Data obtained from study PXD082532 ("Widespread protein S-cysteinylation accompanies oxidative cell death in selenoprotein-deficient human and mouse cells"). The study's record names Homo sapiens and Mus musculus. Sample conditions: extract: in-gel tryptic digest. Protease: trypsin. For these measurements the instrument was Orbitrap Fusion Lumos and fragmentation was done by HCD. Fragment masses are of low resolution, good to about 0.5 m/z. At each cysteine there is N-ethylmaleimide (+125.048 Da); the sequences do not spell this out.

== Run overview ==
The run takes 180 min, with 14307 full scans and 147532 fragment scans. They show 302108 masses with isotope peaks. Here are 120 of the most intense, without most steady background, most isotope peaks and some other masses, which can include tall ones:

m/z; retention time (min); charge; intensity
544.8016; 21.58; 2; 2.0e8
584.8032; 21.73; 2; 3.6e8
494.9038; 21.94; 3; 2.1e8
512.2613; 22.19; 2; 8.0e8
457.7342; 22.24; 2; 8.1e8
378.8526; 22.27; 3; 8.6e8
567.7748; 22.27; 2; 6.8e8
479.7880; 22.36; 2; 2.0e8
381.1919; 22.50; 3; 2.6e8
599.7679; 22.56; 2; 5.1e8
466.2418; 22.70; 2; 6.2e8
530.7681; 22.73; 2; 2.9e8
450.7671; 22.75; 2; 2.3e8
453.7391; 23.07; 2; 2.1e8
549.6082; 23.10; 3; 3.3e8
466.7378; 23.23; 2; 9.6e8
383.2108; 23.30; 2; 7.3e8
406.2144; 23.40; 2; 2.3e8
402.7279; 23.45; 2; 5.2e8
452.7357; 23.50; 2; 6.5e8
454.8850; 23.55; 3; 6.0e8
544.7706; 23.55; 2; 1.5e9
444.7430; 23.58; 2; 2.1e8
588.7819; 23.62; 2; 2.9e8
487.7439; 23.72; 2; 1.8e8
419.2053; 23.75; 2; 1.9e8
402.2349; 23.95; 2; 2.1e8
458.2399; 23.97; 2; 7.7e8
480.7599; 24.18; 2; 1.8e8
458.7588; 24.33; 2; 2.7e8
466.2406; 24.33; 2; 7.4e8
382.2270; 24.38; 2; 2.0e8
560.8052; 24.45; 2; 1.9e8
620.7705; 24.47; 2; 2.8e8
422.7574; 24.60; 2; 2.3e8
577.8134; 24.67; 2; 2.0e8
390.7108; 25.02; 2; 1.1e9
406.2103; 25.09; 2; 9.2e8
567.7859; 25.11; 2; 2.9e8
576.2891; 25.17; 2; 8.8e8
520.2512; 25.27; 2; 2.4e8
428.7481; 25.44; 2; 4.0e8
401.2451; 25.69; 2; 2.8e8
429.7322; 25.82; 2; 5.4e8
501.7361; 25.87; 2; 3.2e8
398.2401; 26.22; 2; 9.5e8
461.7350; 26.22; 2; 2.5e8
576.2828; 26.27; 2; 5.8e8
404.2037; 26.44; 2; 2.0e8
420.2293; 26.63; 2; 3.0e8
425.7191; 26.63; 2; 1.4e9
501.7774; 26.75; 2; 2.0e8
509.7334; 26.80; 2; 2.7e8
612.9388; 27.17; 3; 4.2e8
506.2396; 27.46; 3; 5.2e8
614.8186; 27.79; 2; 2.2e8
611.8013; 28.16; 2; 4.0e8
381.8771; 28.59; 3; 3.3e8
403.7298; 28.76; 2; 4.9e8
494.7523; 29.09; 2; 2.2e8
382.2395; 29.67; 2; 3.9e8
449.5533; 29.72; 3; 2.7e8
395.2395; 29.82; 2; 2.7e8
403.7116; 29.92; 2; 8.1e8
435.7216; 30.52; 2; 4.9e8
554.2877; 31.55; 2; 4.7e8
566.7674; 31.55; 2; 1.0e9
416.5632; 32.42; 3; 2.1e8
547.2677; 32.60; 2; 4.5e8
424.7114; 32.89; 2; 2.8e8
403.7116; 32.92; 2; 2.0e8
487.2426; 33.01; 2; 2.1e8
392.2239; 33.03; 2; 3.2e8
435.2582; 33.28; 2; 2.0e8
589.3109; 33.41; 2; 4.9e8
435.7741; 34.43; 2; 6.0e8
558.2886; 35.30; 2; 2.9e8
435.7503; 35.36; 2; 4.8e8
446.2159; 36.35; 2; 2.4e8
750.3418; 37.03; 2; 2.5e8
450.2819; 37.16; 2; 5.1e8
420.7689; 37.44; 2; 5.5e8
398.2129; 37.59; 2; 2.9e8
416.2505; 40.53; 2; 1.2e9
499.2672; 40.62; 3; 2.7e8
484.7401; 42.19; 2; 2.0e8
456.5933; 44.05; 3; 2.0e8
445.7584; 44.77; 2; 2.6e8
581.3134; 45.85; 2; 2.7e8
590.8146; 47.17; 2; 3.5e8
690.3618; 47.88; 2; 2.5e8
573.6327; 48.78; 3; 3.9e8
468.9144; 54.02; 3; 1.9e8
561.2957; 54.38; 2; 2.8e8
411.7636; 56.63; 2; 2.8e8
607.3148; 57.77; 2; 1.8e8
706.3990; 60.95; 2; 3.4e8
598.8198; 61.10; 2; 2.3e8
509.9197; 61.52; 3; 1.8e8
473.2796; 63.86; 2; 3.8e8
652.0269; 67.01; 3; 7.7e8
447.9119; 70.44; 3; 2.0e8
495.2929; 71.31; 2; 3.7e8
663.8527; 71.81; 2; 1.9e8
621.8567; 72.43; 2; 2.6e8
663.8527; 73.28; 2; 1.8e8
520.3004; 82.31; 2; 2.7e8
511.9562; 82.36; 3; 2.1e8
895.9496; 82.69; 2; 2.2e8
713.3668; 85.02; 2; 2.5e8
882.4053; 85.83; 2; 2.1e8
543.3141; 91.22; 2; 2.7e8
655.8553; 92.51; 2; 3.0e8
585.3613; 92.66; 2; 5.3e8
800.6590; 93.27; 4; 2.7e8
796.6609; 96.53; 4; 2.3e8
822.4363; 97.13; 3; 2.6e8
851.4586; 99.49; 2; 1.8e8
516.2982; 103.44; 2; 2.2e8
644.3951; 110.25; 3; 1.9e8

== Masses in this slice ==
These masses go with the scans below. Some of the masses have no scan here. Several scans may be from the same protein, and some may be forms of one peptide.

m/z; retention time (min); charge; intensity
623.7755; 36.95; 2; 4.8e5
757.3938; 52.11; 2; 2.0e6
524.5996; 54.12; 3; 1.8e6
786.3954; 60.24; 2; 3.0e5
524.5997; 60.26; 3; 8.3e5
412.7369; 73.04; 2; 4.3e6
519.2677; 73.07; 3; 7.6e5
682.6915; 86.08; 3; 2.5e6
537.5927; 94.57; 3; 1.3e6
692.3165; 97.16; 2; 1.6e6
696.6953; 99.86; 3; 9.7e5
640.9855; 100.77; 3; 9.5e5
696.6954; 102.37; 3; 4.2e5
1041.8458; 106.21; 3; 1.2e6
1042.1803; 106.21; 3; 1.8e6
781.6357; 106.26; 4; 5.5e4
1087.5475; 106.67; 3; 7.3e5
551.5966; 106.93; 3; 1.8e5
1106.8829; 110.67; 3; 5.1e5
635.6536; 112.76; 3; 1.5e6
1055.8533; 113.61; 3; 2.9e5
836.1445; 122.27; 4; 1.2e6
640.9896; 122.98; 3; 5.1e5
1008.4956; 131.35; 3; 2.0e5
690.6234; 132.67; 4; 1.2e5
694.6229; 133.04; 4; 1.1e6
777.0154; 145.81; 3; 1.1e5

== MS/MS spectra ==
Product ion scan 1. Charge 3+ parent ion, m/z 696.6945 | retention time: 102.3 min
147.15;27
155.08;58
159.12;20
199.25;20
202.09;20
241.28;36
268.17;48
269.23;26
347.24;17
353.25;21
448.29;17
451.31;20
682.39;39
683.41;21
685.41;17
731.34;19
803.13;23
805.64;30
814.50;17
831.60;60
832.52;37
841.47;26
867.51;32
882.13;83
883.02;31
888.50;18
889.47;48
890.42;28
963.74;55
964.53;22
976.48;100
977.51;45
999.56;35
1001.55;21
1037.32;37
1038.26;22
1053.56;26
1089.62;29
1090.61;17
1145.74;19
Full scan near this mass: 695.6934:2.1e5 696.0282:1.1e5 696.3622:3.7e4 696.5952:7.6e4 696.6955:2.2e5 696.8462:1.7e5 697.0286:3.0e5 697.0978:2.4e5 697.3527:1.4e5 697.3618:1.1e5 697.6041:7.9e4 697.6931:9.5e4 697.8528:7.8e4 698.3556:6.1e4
Assignment: [Acetyl]-LISLTDENALSGNEELTVK
Confidence: 70%
Source protein: Endoplasmin (HSP90B1, P14625, Homo sapiens), if the peptide is right
Fragment annotation: y1 (147.15), y3 (347.24), y7 (832.52), y8 (889.47), y9 (976.48), y10 (1089.62), b6 (685.41), b7 (814.50), b9 (999.56), b4-H2O (451.31), a2 (241.28), y8 M+1 (890.42), y9 M+1 (977.51), y10 M+1 (1090.61)

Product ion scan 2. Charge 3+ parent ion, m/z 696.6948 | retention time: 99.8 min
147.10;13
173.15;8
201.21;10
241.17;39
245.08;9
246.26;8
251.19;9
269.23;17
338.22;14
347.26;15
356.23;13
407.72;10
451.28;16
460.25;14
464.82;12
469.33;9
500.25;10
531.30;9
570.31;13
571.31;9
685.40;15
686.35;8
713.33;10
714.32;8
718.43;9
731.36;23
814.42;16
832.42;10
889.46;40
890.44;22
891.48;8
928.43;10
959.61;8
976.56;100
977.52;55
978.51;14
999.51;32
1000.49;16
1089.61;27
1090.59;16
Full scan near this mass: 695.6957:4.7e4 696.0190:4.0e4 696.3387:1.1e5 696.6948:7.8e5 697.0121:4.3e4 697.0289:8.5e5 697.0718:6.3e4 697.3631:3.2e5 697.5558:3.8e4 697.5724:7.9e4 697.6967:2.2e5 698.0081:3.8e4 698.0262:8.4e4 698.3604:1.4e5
Assignment: [Acetyl]-LISLTDENALSGNEELTVK
Confidence: 85%
Source protein: Endoplasmin (HSP90B1, P14625, Homo sapiens)
Fragment annotation: y1 (147.10), y3 (347.26), y4 (460.25), y6 (718.43), y7 (832.42), y8 (889.46), y9 (976.56), y10 (1089.61), b2 (269.23), b3 (356.23), b4 (469.33), b5 (570.31), b6 (685.40), b7 (814.42), b8 (928.43), b8++ (464.82), b9 (999.51), b9++ (500.25), b2-H2O (251.19), b3-H2O (338.22), b4-H2O (451.28), a2 (241.17), b6 M+1 (686.35), y8 M+1 (890.44), y9 M+1 (977.52), b9 M+1 (1000.49), y10 M+1 (1090.59)

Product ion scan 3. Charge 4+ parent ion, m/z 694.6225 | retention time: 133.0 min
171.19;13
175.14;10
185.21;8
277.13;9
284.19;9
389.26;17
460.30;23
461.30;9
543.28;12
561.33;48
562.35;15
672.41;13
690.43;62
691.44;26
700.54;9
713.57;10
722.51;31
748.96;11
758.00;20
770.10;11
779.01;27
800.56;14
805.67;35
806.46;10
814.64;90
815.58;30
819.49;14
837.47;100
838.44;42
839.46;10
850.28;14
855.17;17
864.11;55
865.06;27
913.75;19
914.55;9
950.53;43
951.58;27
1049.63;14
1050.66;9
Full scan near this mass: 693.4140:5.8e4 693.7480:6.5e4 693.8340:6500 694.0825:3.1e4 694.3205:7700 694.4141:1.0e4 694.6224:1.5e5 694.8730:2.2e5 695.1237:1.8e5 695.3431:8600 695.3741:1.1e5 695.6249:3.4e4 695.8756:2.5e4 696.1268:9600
Assignment: [Acetyl]-IKEDEDDKTVLDLAVVLFETATLR
Confidence: 65%
Source protein: Endoplasmin (HSP90B1, P14625, Homo sapiens), if the peptide is right
Fragment annotation: y1 (175.14), y3 (389.26), y4 (460.30), y5 (561.33), y6 (690.43), y7 (837.47), y8 (950.53), y9 (1049.63), b2 (284.19), b12++ (722.51), b13++ (779.01), b14++ (814.64), b15++ (864.11), b16++ (913.75), y6-H2O (672.41), y7-H2O (819.49), b12-H2O++ (713.57), b13-H2O++ (770.10), b14-H2O++ (805.67), b15-H2O++ (855.17), y5-H2O or b14+++ (543.28), y4 M+1 (461.30), y5 M+1 (562.35), y6 M+1 (691.44), y7 M+1 (838.44), y8 M+1 (951.58), y9 M+1 (1050.66)

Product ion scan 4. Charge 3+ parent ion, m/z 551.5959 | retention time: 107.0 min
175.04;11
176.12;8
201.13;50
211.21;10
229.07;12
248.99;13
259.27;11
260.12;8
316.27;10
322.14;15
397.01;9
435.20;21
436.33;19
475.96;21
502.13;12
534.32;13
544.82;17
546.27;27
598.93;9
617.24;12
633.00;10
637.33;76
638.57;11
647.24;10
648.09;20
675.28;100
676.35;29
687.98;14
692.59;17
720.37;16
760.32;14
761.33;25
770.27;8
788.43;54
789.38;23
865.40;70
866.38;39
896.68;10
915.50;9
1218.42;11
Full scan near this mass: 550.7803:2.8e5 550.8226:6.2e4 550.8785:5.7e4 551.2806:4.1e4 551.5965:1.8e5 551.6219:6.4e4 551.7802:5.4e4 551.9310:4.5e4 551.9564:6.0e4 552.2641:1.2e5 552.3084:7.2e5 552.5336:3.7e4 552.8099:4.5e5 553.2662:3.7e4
Assignment: [Acetyl]-ARFEELCSDLFR
Confidence: 80%
Source protein: Heat shock 70 kDa protein 1A (HSPA1A, P0DMV8, Homo sapiens) (or a close relative), if the peptide is right
Fragment annotation: y1 (175.04), y2 (322.14), y3 (435.20), y5 (637.33), y6 (865.40), y10++ (692.59), y11++ (770.27), b4 (546.27), b5 (675.28), b6 (788.43), b9 (1218.42), y11-H2O++ (761.33), b5 M+1 (676.35), b6 M+1 (789.38), y6 M+1 (866.38)

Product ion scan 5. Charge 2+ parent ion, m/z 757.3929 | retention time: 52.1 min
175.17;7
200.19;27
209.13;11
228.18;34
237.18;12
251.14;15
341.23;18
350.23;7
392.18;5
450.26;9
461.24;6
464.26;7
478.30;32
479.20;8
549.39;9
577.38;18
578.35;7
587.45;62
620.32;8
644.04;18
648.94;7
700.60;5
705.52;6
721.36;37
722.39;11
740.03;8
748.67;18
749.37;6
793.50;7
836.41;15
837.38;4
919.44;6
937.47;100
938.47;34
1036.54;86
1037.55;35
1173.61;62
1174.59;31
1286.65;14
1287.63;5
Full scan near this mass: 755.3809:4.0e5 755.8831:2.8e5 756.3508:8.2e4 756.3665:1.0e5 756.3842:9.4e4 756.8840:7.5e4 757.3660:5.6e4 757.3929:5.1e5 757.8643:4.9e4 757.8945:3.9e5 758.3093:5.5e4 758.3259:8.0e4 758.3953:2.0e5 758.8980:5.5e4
Assignment: NLLHVTDTGVGMTR
Confidence: 99%
Source protein: Endoplasmin (HSP90B1, P14625, Homo sapiens)
Fragment annotation: y1 (175.17), y4 (464.26), y6 (620.32), y7 (721.36), y8 (836.41), y9 (937.47), y10 (1036.54), y11 (1173.61), y11++ (587.45), y12 (1286.65), y12++ (644.04), y13++ (700.60), b2 (228.18), b3 (341.23), b4 (478.30), b5 (577.38), b7 (793.50), y9-H2O (919.44), b4-NH3 (461.24), a2 (200.19), a4 (450.26), a5 (549.39), prec-H2O++ (748.67), b4 M+1 (479.20), y7 M+1 (722.39), y8 M+1 (837.38), y9 M+1 (938.47), y10 M+1 (1037.55), y11 M+1 (1174.59), y12 M+1 (1287.63)

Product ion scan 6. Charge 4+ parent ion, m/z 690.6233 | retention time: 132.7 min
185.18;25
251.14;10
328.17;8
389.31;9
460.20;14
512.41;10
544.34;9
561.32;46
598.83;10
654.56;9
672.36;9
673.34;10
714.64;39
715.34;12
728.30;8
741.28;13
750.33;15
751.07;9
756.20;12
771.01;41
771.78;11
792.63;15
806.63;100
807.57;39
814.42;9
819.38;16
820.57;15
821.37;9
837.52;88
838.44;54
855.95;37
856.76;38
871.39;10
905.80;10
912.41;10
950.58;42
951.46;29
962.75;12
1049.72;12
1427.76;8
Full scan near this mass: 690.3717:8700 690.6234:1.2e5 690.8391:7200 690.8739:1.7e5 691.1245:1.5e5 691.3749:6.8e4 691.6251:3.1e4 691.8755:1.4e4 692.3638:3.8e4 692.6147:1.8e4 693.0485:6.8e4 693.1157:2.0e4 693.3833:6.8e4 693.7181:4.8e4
Assignment: [Delta:H(2)C(2)]-IKEDEDDKTVLDLAVVLFETATLR
Confidence: 85%
Source protein: Endoplasmin (HSP90B1, P14625, Homo sapiens)
Fragment annotation: y3 (389.31), y4 (460.20), y5 (561.32), y7 (837.52), y8 (950.58), y9 (1049.72), y20+++ (750.33), b4 (512.41), b6 (756.20), b7 (871.39), b12 (1427.76), b12++ (714.64), b13++ (771.01), b14++ (806.63), b15++ (855.95), b16++ (905.80), y5-NH3 (544.34), y6-H2O (672.36), y6-NH3 (673.34), b2-NH3 (251.14), a6 or b19-NH3+++ (728.30), y7 M+1 (838.44), y8 M+1 (951.46)

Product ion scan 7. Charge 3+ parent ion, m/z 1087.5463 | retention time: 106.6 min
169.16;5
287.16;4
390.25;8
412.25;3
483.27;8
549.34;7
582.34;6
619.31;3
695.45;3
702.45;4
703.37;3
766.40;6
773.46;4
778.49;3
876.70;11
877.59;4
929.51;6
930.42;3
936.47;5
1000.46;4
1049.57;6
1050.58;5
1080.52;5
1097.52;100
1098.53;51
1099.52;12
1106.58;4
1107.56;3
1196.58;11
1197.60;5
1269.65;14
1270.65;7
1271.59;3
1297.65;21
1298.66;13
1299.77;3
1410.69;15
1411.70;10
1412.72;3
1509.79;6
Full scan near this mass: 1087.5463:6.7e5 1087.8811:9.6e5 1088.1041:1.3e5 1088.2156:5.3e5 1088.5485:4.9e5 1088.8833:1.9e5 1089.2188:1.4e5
Assignment: MKEIAEAYLGYPVTNAVITVPAYFNDSQR
Confidence: 99%
Source protein: Heat shock 70 kDa protein 1A (HSPA1A, P0DMV8, Homo sapiens)
Fragment annotation: y3 (390.25), y5 (619.31), y6 (766.40), y7 (929.51), y8 (1000.46), y9 (1097.52), y9++ (549.34), y10 (1196.58), y11 (1297.65), y12 (1410.69), y13 (1509.79), b5++ (287.16), b6 (702.45), b7 (773.46), b8 (936.47), b9 (1049.57), b11 (1269.65), b16++ (876.70), y9-NH3 (1080.52), y7 M+1 (930.42), y9 M+1 (1098.53), y10 M+1 (1197.60), b11 M+1 (1270.65), y11 M+1 (1298.66), y12 M+1 (1411.70)

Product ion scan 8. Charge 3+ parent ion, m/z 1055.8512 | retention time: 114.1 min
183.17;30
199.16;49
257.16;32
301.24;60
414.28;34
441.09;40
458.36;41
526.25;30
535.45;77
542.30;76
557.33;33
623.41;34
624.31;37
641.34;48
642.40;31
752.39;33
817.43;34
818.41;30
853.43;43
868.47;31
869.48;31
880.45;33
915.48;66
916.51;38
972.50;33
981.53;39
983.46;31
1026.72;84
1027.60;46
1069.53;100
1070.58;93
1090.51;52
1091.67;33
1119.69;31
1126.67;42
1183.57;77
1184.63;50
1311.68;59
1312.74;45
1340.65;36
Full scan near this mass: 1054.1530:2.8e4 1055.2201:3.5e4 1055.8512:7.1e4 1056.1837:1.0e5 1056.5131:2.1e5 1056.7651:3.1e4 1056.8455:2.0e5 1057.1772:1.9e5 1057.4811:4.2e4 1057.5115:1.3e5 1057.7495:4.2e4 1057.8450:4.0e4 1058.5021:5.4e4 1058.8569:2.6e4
Assignment: [Acetyl]-ELEQVCNPIISGLYQGAGGPGPGGFGAQGPK
Confidence: 35%
Source protein: Heat shock 70 kDa protein 1A (HSPA1A, P0DMV8, Homo sapiens), if the peptide is right
Fragment annotation: y3 (301.24), y6 (557.33), y9 (818.41), y10 (915.48), y10++ (458.36), y11 (972.50), y12 (1069.53), y12++ (535.45), y13 (1126.67), y14 (1183.57), y16 (1311.68), b3 (414.28), b4 (542.30), b5 (641.34), b7 (983.46), y12-H2O++ (526.25), b5-NH3 (624.31), a2 (257.16), y10 M+1 (916.51), y14 M+1 (1184.63)

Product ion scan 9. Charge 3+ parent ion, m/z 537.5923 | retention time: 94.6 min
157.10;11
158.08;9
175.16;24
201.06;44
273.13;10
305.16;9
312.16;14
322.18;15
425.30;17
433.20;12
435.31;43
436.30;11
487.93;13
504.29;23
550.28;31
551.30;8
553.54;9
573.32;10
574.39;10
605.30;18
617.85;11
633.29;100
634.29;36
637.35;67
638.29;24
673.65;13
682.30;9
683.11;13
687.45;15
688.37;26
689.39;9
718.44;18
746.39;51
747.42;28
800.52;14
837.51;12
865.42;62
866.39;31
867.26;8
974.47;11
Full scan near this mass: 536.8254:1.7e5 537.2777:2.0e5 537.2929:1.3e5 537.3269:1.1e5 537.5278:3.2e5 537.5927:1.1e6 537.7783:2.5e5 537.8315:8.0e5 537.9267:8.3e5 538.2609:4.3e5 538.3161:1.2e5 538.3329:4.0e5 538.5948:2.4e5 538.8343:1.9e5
Assignment: ARFEELCSDLFR
Confidence: 99%
Source protein: Heat shock 70 kDa protein 1A (HSPA1A, P0DMV8, Homo sapiens) (or a close relative)
Fragment annotation: y1 (175.16), y2 (322.18), y3 (435.31), y4 (550.28), y5 (637.35), y6 (865.42), y6++ (433.20), b4 (504.29), b5 (633.29), b6 (746.39), b7 (974.47), b7++ (487.93), y1-H2O (157.10), y2-NH3 (305.16), a5 (605.30), y3 M+1 (436.30), y4 M+1 (551.30), b5 M+1 (634.29), y5 M+1 (638.29), b6 M+1 (747.42), y6 M+1 (866.39)

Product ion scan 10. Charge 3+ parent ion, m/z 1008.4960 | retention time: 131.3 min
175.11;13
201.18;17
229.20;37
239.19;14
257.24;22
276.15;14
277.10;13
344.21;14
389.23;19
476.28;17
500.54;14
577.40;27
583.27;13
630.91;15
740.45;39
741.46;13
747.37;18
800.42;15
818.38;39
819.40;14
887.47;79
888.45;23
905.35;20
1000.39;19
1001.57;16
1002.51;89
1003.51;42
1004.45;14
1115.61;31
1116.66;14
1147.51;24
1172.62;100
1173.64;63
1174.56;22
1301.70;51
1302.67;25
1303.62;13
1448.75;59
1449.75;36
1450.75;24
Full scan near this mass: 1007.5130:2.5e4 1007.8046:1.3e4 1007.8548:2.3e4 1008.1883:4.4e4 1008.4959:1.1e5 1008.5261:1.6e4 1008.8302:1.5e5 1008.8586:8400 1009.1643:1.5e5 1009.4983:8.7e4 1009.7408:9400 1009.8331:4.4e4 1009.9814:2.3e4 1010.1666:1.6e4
Assignment: [Acetyl]-TLSSSTQASLEIDSLFEGIDFYTSITR
Confidence: 70%
Source protein: Heat shock 70 kDa protein 1A (HSPA1A, P0DMV8, Homo sapiens) (or a close relative), if the peptide is right
Fragment annotation: y1 (175.11), y2 (276.15), y3 (389.23), y4 (476.28), y5 (577.40), y6 (740.45), y7 (887.47), y8 (1002.51), y9 (1115.61), y10 (1172.62), y11 (1301.70), y12 (1448.75), b2 (257.24), b3 (344.21), b7 (747.37), b8 (818.38), b9 (905.35), b11 (1147.51), b12++ (630.91), b2-H2O (239.19), b8-H2O (800.42), a2 (229.20), y6 M+1 (741.46), b8 M+1 (819.40), y9 M+1 (1116.66), y10 M+1 (1173.64), y11 M+1 (1302.67), y12 M+1 (1449.75)

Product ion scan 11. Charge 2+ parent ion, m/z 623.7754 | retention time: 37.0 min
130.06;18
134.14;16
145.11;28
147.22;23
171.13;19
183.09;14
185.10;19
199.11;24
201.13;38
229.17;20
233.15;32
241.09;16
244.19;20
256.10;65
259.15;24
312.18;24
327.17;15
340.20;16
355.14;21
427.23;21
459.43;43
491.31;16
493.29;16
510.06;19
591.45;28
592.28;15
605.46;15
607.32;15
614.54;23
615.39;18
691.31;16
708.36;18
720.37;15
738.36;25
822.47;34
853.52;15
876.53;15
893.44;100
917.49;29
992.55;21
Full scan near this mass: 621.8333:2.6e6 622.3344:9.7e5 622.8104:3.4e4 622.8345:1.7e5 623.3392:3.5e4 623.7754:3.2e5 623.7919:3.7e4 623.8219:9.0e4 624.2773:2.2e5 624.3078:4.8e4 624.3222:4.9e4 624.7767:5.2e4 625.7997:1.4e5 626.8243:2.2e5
Assignment: no confident match

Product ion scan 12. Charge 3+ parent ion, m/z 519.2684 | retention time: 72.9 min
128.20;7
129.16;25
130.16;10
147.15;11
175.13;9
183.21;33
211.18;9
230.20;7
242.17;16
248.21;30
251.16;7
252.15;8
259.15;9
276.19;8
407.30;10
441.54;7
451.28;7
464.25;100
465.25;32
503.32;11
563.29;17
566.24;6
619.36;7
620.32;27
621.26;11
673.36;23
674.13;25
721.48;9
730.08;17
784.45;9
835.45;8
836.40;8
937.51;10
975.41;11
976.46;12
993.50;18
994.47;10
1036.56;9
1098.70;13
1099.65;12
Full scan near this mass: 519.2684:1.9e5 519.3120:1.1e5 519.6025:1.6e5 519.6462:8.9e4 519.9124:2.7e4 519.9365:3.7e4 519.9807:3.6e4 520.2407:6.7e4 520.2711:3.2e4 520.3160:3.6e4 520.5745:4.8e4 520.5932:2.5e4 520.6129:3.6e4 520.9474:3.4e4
Compared with scan 5, the neutral mass is about 42.01 Da heavier. The peaks in common include that scan's y1, y4, y6, y7, y8, y9 and y10. Moved by the same mass: scan 5's b5 to 619.36, b7 to 835.45.
Assignment: [Acetyl]-NLLHVTDTGVGMTR
Confidence: 60%
Source protein: Endoplasmin (HSP90B1, P14625, Homo sapiens), if the peptide is right
Fragment annotation: y1 (175.13), y2 (276.19), y3 (407.30), y4 (464.25), y5 (563.29), y6 (620.32), y7 (721.48), y8 (836.40), y9 (937.51), y10 (1036.56), b5 (619.36), b7 (835.45), b9 (993.50), y2-NH3 (259.15), b2-H2O (252.15), b4-NH3 (503.32), b9-NH3 (976.46), b11-H2O++ (566.24), a1 (129.16), a2 (242.17), y4 M+1 (465.25), y6 M+1 (621.26), b9 M+1 (994.47)

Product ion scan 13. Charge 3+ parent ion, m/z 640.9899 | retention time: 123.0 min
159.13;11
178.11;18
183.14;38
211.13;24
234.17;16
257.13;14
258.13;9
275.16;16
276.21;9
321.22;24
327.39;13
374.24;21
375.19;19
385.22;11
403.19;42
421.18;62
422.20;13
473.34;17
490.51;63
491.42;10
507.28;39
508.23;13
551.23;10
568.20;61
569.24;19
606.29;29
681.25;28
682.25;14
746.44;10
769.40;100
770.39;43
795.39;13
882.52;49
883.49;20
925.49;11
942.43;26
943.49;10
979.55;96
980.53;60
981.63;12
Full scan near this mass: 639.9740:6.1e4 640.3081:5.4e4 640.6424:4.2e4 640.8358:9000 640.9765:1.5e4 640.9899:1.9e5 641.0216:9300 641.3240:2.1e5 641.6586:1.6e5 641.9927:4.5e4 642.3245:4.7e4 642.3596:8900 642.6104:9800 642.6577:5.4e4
Assignment: [Acetyl]-YSQFINFPIYVWSSK
Confidence: 85%
Source protein: Endoplasmin (HSP90B1, P14625, Homo sapiens)
Fragment annotation: y2 (234.17), y3 (321.22), y4 (507.28), y5 (606.29), y6 (769.40), y6++ (385.22), y7 (882.52), y8 (979.55), y8++ (490.51), b3 (421.18), b3++ (211.13), b4 (568.20), b5 (681.25), b6 (795.39), b7 (942.43), b2-H2O (275.16), b3-H2O (403.19), b4-NH3 (551.23), a1 (178.11), W immonium (159.13), b3 M+1 (422.20), y4 M+1 (508.23), b4 M+1 (569.24), b5 M+1 (682.25), y6 M+1 (770.39), y7 M+1 (883.49), b7 M+1 (943.49), y8 M+1 (980.53)

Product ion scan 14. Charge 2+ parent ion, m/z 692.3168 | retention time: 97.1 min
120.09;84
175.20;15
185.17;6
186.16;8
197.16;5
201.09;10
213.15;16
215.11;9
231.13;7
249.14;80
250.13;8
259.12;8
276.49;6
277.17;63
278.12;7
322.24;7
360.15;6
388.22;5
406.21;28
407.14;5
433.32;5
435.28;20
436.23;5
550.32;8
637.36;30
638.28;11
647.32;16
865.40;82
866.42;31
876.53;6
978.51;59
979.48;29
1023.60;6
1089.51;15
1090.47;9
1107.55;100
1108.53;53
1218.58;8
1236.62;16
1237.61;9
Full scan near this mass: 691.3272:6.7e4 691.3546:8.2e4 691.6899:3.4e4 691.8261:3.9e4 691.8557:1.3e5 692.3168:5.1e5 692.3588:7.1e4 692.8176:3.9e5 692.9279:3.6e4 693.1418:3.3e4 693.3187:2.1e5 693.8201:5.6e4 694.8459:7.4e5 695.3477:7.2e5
Relative to scan 9, this peptide measures about 227.14 Da lighter. Recurring here: that scan's y1, y2, y3, y4, y5, y6 and y6++. Shifted by that mass: that scan's b4 to 277.17 (b2 here), b5 to 406.21 (b3 here).
Assignment: FEELCSDLFR
Confidence: 99%
Source protein: Heat shock 70 kDa protein 1A (HSPA1A, P0DMV8, Homo sapiens) (or a close relative)
Fragment annotation: y1 (175.20), y2 (322.24), y3 (435.28), y4 (550.32), y5 (637.36), y6 (865.40), y6++ (433.32), y7 (978.51), y8 (1107.55), y9 (1236.62), b2 (277.17), b3 (406.21), y8-H2O (1089.51), y9-H2O (1218.58), b2-H2O (259.12), b3-H2O (388.22), a2 (249.14), b3 M+1 (407.14), y3 M+1 (436.23), y5 M+1 (638.28), y6 M+1 (866.42), y7 M+1 (979.48), y8-H2O M+1 (1090.47), y8 M+1 (1108.53), y9 M+1 (1237.61)

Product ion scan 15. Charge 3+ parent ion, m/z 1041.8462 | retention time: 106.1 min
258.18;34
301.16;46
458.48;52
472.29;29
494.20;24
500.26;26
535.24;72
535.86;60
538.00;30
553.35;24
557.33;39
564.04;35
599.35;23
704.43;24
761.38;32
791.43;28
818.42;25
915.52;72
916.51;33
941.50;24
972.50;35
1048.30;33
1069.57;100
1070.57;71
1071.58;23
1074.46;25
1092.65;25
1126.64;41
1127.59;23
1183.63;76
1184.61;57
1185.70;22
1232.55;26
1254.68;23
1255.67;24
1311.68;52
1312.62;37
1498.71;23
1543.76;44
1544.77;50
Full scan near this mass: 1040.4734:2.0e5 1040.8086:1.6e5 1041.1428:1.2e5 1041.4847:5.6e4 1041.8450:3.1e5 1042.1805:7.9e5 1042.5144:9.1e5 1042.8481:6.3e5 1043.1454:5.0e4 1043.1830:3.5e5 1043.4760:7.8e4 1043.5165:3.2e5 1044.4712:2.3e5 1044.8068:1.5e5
Assignment: ELEQVCNPIISGLYQGAGGPGPGGFGAQGPK
Confidence: 99%
Source protein: Heat shock 70 kDa protein 1A (HSPA1A, P0DMV8, Homo sapiens)
Fragment annotation: y3 (301.16), y6 (557.33), y7 (704.43), y8 (761.38), y9 (818.42), y10 (915.52), y10++ (458.48), y11 (972.50), y12 (1069.57), y12++ (535.24), y13 (1126.64), y13++ (564.04), y14 (1183.63), y15 (1254.68), y16 (1311.68), b5 (599.35), b7 (941.50), a4 (472.29), y5 or b4 (500.26), y10 M+1 (916.51), y12 M+1 (1070.57), y13 M+1 (1127.59), y14 M+1 (1184.61)

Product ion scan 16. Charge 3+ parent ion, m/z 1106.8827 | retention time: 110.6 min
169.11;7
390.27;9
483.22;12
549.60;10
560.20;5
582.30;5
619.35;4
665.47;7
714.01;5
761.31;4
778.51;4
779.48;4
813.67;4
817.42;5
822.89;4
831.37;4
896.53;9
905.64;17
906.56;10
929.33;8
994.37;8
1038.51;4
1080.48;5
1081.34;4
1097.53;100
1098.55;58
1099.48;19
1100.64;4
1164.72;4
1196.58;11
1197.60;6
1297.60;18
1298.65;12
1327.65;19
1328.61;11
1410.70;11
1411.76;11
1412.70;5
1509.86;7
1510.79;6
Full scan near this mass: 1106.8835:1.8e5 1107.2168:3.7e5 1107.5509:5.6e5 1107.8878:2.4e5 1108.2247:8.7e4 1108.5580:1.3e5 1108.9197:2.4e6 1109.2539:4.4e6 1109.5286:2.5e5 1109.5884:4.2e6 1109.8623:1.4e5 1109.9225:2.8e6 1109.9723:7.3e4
Assignment: [Acetyl]-M[Oxidation]KEIAEAYLGYPVTNAVITVPAYFNDSQR
Confidence: 35%
Source protein: Heat shock 70 kDa protein 1A (HSPA1A, P0DMV8, Homo sapiens), if the peptide is right
Fragment annotation: y3 (390.27), y5 (619.35), y7 (929.33), y9 (1097.53), y9++ (549.60), y10 (1196.58), y11 (1297.60), y12 (1410.70), y13 (1509.86), b4 (560.20), b7 (831.37), b8 (994.37), b10 (1164.72), b11 (1327.65), b16++ (905.64), y9-NH3 (1080.48), b16-H2O++ (896.53), y9-NH3 M+1 (1081.34), y9 M+1 (1098.55), y10 M+1 (1197.60), y11 M+1 (1298.65), b11 M+1 (1328.61), y12 M+1 (1411.76), y13 M+1 (1510.79)

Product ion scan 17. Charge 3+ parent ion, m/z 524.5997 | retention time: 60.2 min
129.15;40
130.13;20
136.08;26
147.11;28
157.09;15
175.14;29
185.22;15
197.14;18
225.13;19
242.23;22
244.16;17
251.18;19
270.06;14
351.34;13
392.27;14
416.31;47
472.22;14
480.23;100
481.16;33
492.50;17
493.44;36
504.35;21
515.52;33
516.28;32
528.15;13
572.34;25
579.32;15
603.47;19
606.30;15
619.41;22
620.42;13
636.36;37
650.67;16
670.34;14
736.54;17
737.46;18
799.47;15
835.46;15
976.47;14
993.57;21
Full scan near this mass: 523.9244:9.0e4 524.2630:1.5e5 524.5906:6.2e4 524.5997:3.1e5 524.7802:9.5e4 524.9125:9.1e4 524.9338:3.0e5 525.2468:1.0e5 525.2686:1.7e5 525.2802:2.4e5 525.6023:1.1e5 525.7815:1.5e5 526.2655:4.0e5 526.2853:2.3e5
Assignment: [Acetyl]-NLLHVTDTGVGM[Oxidation]TR
Confidence: 90%
Source protein: Endoplasmin (HSP90B1, P14625, Homo sapiens)
Fragment annotation: y1 (175.14), y4 (480.23), y5 (579.32), y6 (636.36), y7 (737.46), b1 (157.09), b2 (270.06), b5 (619.41), b7 (835.46), b9 (993.57), b9-NH3 (976.47), a1 (129.15), a2 (242.23), y4 M+1 (481.16)

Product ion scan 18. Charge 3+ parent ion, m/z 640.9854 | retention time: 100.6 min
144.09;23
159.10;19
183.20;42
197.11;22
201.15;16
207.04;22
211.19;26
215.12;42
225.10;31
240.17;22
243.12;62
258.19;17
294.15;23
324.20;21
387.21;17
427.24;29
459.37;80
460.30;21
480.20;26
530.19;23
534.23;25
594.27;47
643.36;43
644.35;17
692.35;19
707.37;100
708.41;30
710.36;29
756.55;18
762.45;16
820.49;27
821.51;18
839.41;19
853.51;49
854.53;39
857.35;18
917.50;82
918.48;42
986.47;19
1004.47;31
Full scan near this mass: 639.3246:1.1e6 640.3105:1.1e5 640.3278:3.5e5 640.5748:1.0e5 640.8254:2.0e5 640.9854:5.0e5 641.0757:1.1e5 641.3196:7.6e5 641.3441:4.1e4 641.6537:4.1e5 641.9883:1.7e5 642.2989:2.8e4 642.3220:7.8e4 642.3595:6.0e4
Assignment: [Acetyl]-EAVEKEFEPLLNWM[Oxidation]K
Confidence: 50%
Source protein: Endoplasmin (HSP90B1, P14625, Homo sapiens), if the peptide is right
Fragment annotation: y2 (294.15), y3 (480.20), y4 (594.27), y5 (707.37), y6 (820.49), y7 (917.50), y7++ (459.37), b2 (243.12), b8 (1004.47), b2-H2O (225.10), b3-H2O (324.20), b6-H2O (710.36), b8-H2O (986.47), a1 (144.09), a2 (215.12), W immonium (159.10), y5 M+1 (708.41), y6 M+1 (821.51), y7 M+1 (918.48)

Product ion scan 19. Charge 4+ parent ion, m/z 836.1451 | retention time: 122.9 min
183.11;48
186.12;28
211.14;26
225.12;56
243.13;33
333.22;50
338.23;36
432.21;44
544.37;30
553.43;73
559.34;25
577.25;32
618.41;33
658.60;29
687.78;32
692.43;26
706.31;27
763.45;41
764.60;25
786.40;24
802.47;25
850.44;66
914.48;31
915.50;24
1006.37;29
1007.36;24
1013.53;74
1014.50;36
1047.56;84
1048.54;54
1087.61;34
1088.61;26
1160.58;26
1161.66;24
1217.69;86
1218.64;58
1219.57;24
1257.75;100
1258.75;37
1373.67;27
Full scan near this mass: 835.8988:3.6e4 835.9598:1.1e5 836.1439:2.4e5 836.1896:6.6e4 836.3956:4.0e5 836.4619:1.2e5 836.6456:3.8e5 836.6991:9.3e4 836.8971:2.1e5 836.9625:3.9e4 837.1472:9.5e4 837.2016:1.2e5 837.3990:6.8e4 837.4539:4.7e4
Assignment: M[Oxidation]TEAQEDGQSTSELIGQFGVGFYSAFLVADK
Confidence: 90%
Source protein: Endoplasmin (HSP90B1, P14625, Homo sapiens)
Fragment annotation: y3 (333.22), y4 (432.21), y6 (692.43), y7 (763.45), y8 (850.44), y9 (1013.53), y10 (1160.58), y11 (1217.69), y13 (1373.67), b5 (577.25), b6 (706.31), b9 (1006.37), y7 M+1 (764.60), b9 M+1 (1007.36), y9 M+1 (1014.50), y11 M+1 (1218.64)

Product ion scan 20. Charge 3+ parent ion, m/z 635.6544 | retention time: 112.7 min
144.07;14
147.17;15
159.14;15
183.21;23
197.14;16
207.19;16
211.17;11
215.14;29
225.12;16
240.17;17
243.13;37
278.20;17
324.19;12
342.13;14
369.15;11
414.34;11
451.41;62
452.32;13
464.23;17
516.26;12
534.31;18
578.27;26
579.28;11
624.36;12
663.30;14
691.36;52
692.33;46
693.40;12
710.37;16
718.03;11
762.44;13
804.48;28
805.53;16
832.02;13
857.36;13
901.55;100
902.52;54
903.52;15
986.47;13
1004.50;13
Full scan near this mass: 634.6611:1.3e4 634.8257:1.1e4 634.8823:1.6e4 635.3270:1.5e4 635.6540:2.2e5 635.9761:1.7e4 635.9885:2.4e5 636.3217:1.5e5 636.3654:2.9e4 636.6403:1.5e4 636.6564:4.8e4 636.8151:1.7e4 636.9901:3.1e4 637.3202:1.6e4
Assignment: [Acetyl]-EAVEKEFEPLLNWMK
Confidence: 75%
Source protein: Endoplasmin (HSP90B1, P14625, Homo sapiens), if the peptide is right
Fragment annotation: y1 (147.17), y2 (278.20), y3 (464.23), y4 (578.27), y5 (691.36), y6 (804.48), y7 (901.55), y7++ (451.41), y11++ (718.03), y13++ (832.02), b2 (243.13), b3 (342.13), b8 (1004.50), b2-H2O (225.12), b3-H2O (324.19), b6-H2O (710.37), b8-H2O (986.47), a1 (144.07), a2 (215.14), y8++ or y12-H2O+++ (516.26), W immonium (159.14), y4 M+1 (579.28), y6 M+1 (805.53), y7 M+1 (902.52)

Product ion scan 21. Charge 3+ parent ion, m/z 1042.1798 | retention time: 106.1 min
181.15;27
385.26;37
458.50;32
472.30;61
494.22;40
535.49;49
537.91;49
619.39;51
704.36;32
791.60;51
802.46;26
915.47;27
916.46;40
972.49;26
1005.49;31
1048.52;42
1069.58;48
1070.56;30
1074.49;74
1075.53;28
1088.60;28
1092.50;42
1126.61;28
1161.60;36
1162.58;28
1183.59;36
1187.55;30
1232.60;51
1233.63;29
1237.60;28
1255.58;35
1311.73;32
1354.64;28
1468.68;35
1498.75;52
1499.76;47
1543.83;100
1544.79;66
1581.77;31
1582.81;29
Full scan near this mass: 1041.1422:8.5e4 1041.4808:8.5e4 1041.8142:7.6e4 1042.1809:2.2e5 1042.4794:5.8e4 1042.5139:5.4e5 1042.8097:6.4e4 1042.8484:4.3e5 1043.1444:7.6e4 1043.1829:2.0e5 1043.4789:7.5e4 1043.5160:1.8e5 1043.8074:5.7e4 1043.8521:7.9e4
Assignment: ELEQVCNPIISGLYQGAGGPGPGGFGAQGPK with an M+1 precursor
Confidence: 90%
Source protein: Heat shock 70 kDa protein 1A (HSPA1A, P0DMV8, Homo sapiens)
Fragment annotation: y7 (704.36), y10 (915.47), y10++ (458.50), y11 (972.49), y12 (1069.58), y12++ (535.49), y13 (1126.61), y14 (1183.59), y16 (1311.73), y24++ (1092.50), y15-NH3 (1237.60), y12 M+1 (1070.56)

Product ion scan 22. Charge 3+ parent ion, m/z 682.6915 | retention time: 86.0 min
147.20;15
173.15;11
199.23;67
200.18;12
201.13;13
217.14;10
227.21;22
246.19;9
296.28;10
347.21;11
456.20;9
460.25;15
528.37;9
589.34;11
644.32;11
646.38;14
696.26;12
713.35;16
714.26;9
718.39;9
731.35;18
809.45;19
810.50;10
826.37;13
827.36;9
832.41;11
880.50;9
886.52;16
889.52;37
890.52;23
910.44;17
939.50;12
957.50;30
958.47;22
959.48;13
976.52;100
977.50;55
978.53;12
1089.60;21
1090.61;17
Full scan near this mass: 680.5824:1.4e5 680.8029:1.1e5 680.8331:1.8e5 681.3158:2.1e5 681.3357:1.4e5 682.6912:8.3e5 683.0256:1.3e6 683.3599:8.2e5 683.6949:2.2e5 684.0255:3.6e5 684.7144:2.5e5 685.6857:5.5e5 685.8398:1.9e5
Relative to scan 2, the neutral mass is about 42.01 Da lighter. The peaks in common include that scan's y1, y3, y4, y6, y7, y8, y9 and y10. Shifted by that mass: that scan's b2 to 227.21, b5 to 528.37, b8 to 886.52, b9 to 957.50.
Assignment: LISLTDENALSGNEELTVK
Confidence: 99%
Source protein: Endoplasmin (HSP90B1, P14625, Homo sapiens)
Fragment annotation: y1 (147.20), y2 (246.19), y3 (347.21), y4 (460.25), y5 (589.34), y6 (718.39), y7 (832.41), y8 (889.52), y9 (976.52), y10 (1089.60), y17++ (910.44), b2 (227.21), b5 (528.37), b8 (886.52), b9 (957.50), b3-H2O (296.28), b9-H2O (939.50), a2 (199.23), y8 M+1 (890.52), b9 M+1 (958.47), y9 M+1 (977.50), y10 M+1 (1090.61)

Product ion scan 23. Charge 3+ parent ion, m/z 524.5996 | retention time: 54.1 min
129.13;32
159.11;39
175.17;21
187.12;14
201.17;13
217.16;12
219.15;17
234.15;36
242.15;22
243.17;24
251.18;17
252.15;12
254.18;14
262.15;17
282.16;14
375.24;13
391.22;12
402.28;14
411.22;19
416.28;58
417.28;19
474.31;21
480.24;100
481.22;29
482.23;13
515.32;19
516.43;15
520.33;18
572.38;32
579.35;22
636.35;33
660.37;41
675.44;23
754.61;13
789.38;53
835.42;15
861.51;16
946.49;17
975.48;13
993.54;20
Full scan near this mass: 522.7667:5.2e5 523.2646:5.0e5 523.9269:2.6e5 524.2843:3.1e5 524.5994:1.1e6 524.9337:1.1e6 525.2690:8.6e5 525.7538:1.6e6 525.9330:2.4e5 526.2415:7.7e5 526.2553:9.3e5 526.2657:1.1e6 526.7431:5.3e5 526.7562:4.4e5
Assignment: [Acetyl]-NLLHVTDTGVGM[Oxidation]TR
Confidence: 35%
Source protein: Endoplasmin (HSP90B1, P14625, Homo sapiens), if the peptide is right
Fragment annotation: y1 (175.17), y4 (480.24), y5 (579.35), y6 (636.35), b4 (520.33), b7 (835.42), b9 (993.54), b9-H2O (975.48), a1 (129.13), a2 (242.15), y4 M+1 (481.22)

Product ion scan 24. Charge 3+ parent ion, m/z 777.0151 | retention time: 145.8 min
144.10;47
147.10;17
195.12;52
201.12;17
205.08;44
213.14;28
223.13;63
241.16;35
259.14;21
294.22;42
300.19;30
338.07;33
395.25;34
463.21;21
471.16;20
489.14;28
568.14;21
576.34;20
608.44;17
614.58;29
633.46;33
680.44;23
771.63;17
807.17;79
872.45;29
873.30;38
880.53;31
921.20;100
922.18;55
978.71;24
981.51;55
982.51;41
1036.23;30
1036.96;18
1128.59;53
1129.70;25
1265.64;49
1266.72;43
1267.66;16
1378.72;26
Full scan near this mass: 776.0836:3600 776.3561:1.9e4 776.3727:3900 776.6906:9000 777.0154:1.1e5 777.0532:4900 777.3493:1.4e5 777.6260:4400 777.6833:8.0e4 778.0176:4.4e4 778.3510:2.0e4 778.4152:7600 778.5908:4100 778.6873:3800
Assignment: [Acetyl]-ESDDPMAYIHFTAEGEVTFK
Confidence: 80%
Source protein: Endoplasmin (HSP90B1, P14625, Homo sapiens), if the peptide is right
Fragment annotation: y1 (147.10), y2 (294.22), y3 (395.25), y6 (680.44), y8 (880.53), y9 (981.51), y10 (1128.59), y11 (1265.64), y11++ (633.46), y12 (1378.72), y13++ (771.63), y14++ (807.17), y15++ (872.45), y16++ (921.20), y16+++ (614.58), y17++ (978.71), y18++ (1036.23), b2 (259.14), b4 (489.14), b2-H2O (241.16), b4-H2O (471.16), b5-H2O (568.14), a1 (144.10), y9 M+1 (982.51), y10 M+1 (1129.70), y11 M+1 (1266.72)

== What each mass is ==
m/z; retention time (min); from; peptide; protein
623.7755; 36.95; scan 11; unassigned; -
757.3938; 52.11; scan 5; NLLHVTDTGVGMTR; HSP90B1
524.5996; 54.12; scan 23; [Acetyl]-NLLHVTDTGVGM[Oxidation]TR (only a guess); HSP90B1, if the peptide is right
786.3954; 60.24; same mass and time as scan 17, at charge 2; [Acetyl]-NLLHVTDTGVGM[Oxidation]TR; HSP90B1
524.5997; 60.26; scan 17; [Acetyl]-NLLHVTDTGVGM[Oxidation]TR; HSP90B1
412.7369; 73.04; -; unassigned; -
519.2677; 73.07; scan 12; [Acetyl]-NLLHVTDTGVGMTR (uncertain); HSP90B1, if the peptide is right
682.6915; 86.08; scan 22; LISLTDENALSGNEELTVK; HSP90B1
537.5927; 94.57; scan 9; ARFEELCSDLFR; HSPA1A (or a close relative)
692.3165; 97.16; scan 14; FEELCSDLFR; HSPA1A (or a close relative)
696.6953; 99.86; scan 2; [Acetyl]-LISLTDENALSGNEELTVK; HSP90B1
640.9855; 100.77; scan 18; [Acetyl]-EAVEKEFEPLLNWM[Oxidation]K (uncertain); HSP90B1, if the peptide is right
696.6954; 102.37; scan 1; [Acetyl]-LISLTDENALSGNEELTVK (uncertain); HSP90B1, if the peptide is right
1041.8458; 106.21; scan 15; ELEQVCNPIISGLYQGAGGPGPGGFGAQGPK; HSPA1A
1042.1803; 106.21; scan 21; ELEQVCNPIISGLYQGAGGPGPGGFGAQGPK with an M+1 precursor; HSPA1A
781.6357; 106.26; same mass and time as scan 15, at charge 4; ELEQVCNPIISGLYQGAGGPGPGGFGAQGPK; HSPA1A
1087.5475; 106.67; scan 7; MKEIAEAYLGYPVTNAVITVPAYFNDSQR; HSPA1A
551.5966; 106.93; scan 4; [Acetyl]-ARFEELCSDLFR (uncertain); HSPA1A (or a close relative), if the peptide is right
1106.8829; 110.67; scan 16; [Acetyl]-M[Oxidation]KEIAEAYLGYPVTNAVITVPAYFNDSQR (only a guess); HSPA1A, if the peptide is right
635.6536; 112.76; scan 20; [Acetyl]-EAVEKEFEPLLNWMK (uncertain); HSP90B1, if the peptide is right
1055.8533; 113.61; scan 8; [Acetyl]-ELEQVCNPIISGLYQGAGGPGPGGFGAQGPK (only a guess); HSPA1A, if the peptide is right
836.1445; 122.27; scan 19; M[Oxidation]TEAQEDGQSTSELIGQFGVGFYSAFLVADK; HSP90B1
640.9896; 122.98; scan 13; [Acetyl]-YSQFINFPIYVWSSK; HSP90B1
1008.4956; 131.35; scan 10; [Acetyl]-TLSSSTQASLEIDSLFEGIDFYTSITR (uncertain); HSPA1A (or a close relative), if the peptide is right
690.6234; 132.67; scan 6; [Delta:H(2)C(2)]-IKEDEDDKTVLDLAVVLFETATLR; HSP90B1
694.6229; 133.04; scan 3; [Acetyl]-IKEDEDDKTVLDLAVVLFETATLR (uncertain); HSP90B1, if the peptide is right
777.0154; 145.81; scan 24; [Acetyl]-ESDDPMAYIHFTAEGEVTFK (uncertain); HSP90B1, if the peptide is right

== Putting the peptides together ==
- Scans 2, 5, 6, 13, 17, 19 and 22: 5 peptides of Endoplasmin (HSP90B1, P14625, Homo sapiens). These scans cover residues 117-135, 143-156, 178-208, 271-285 and 701-724 of its 803 residues. Scans 1, 3, 12, 18, 20, 23 and 24 may belong here too.
- Scans 7, 9, 14, 15 and 21: 4 peptides of Heat shock 70 kDa protein 1A (HSPA1A, P0DMV8, Homo sapiens). These scans cover residues 127-155, 300-311 and 598-628 of its 641 residues. 2 of the peptides could also come from a close relative. Scans 4, 8, 10 and 16 may belong here too.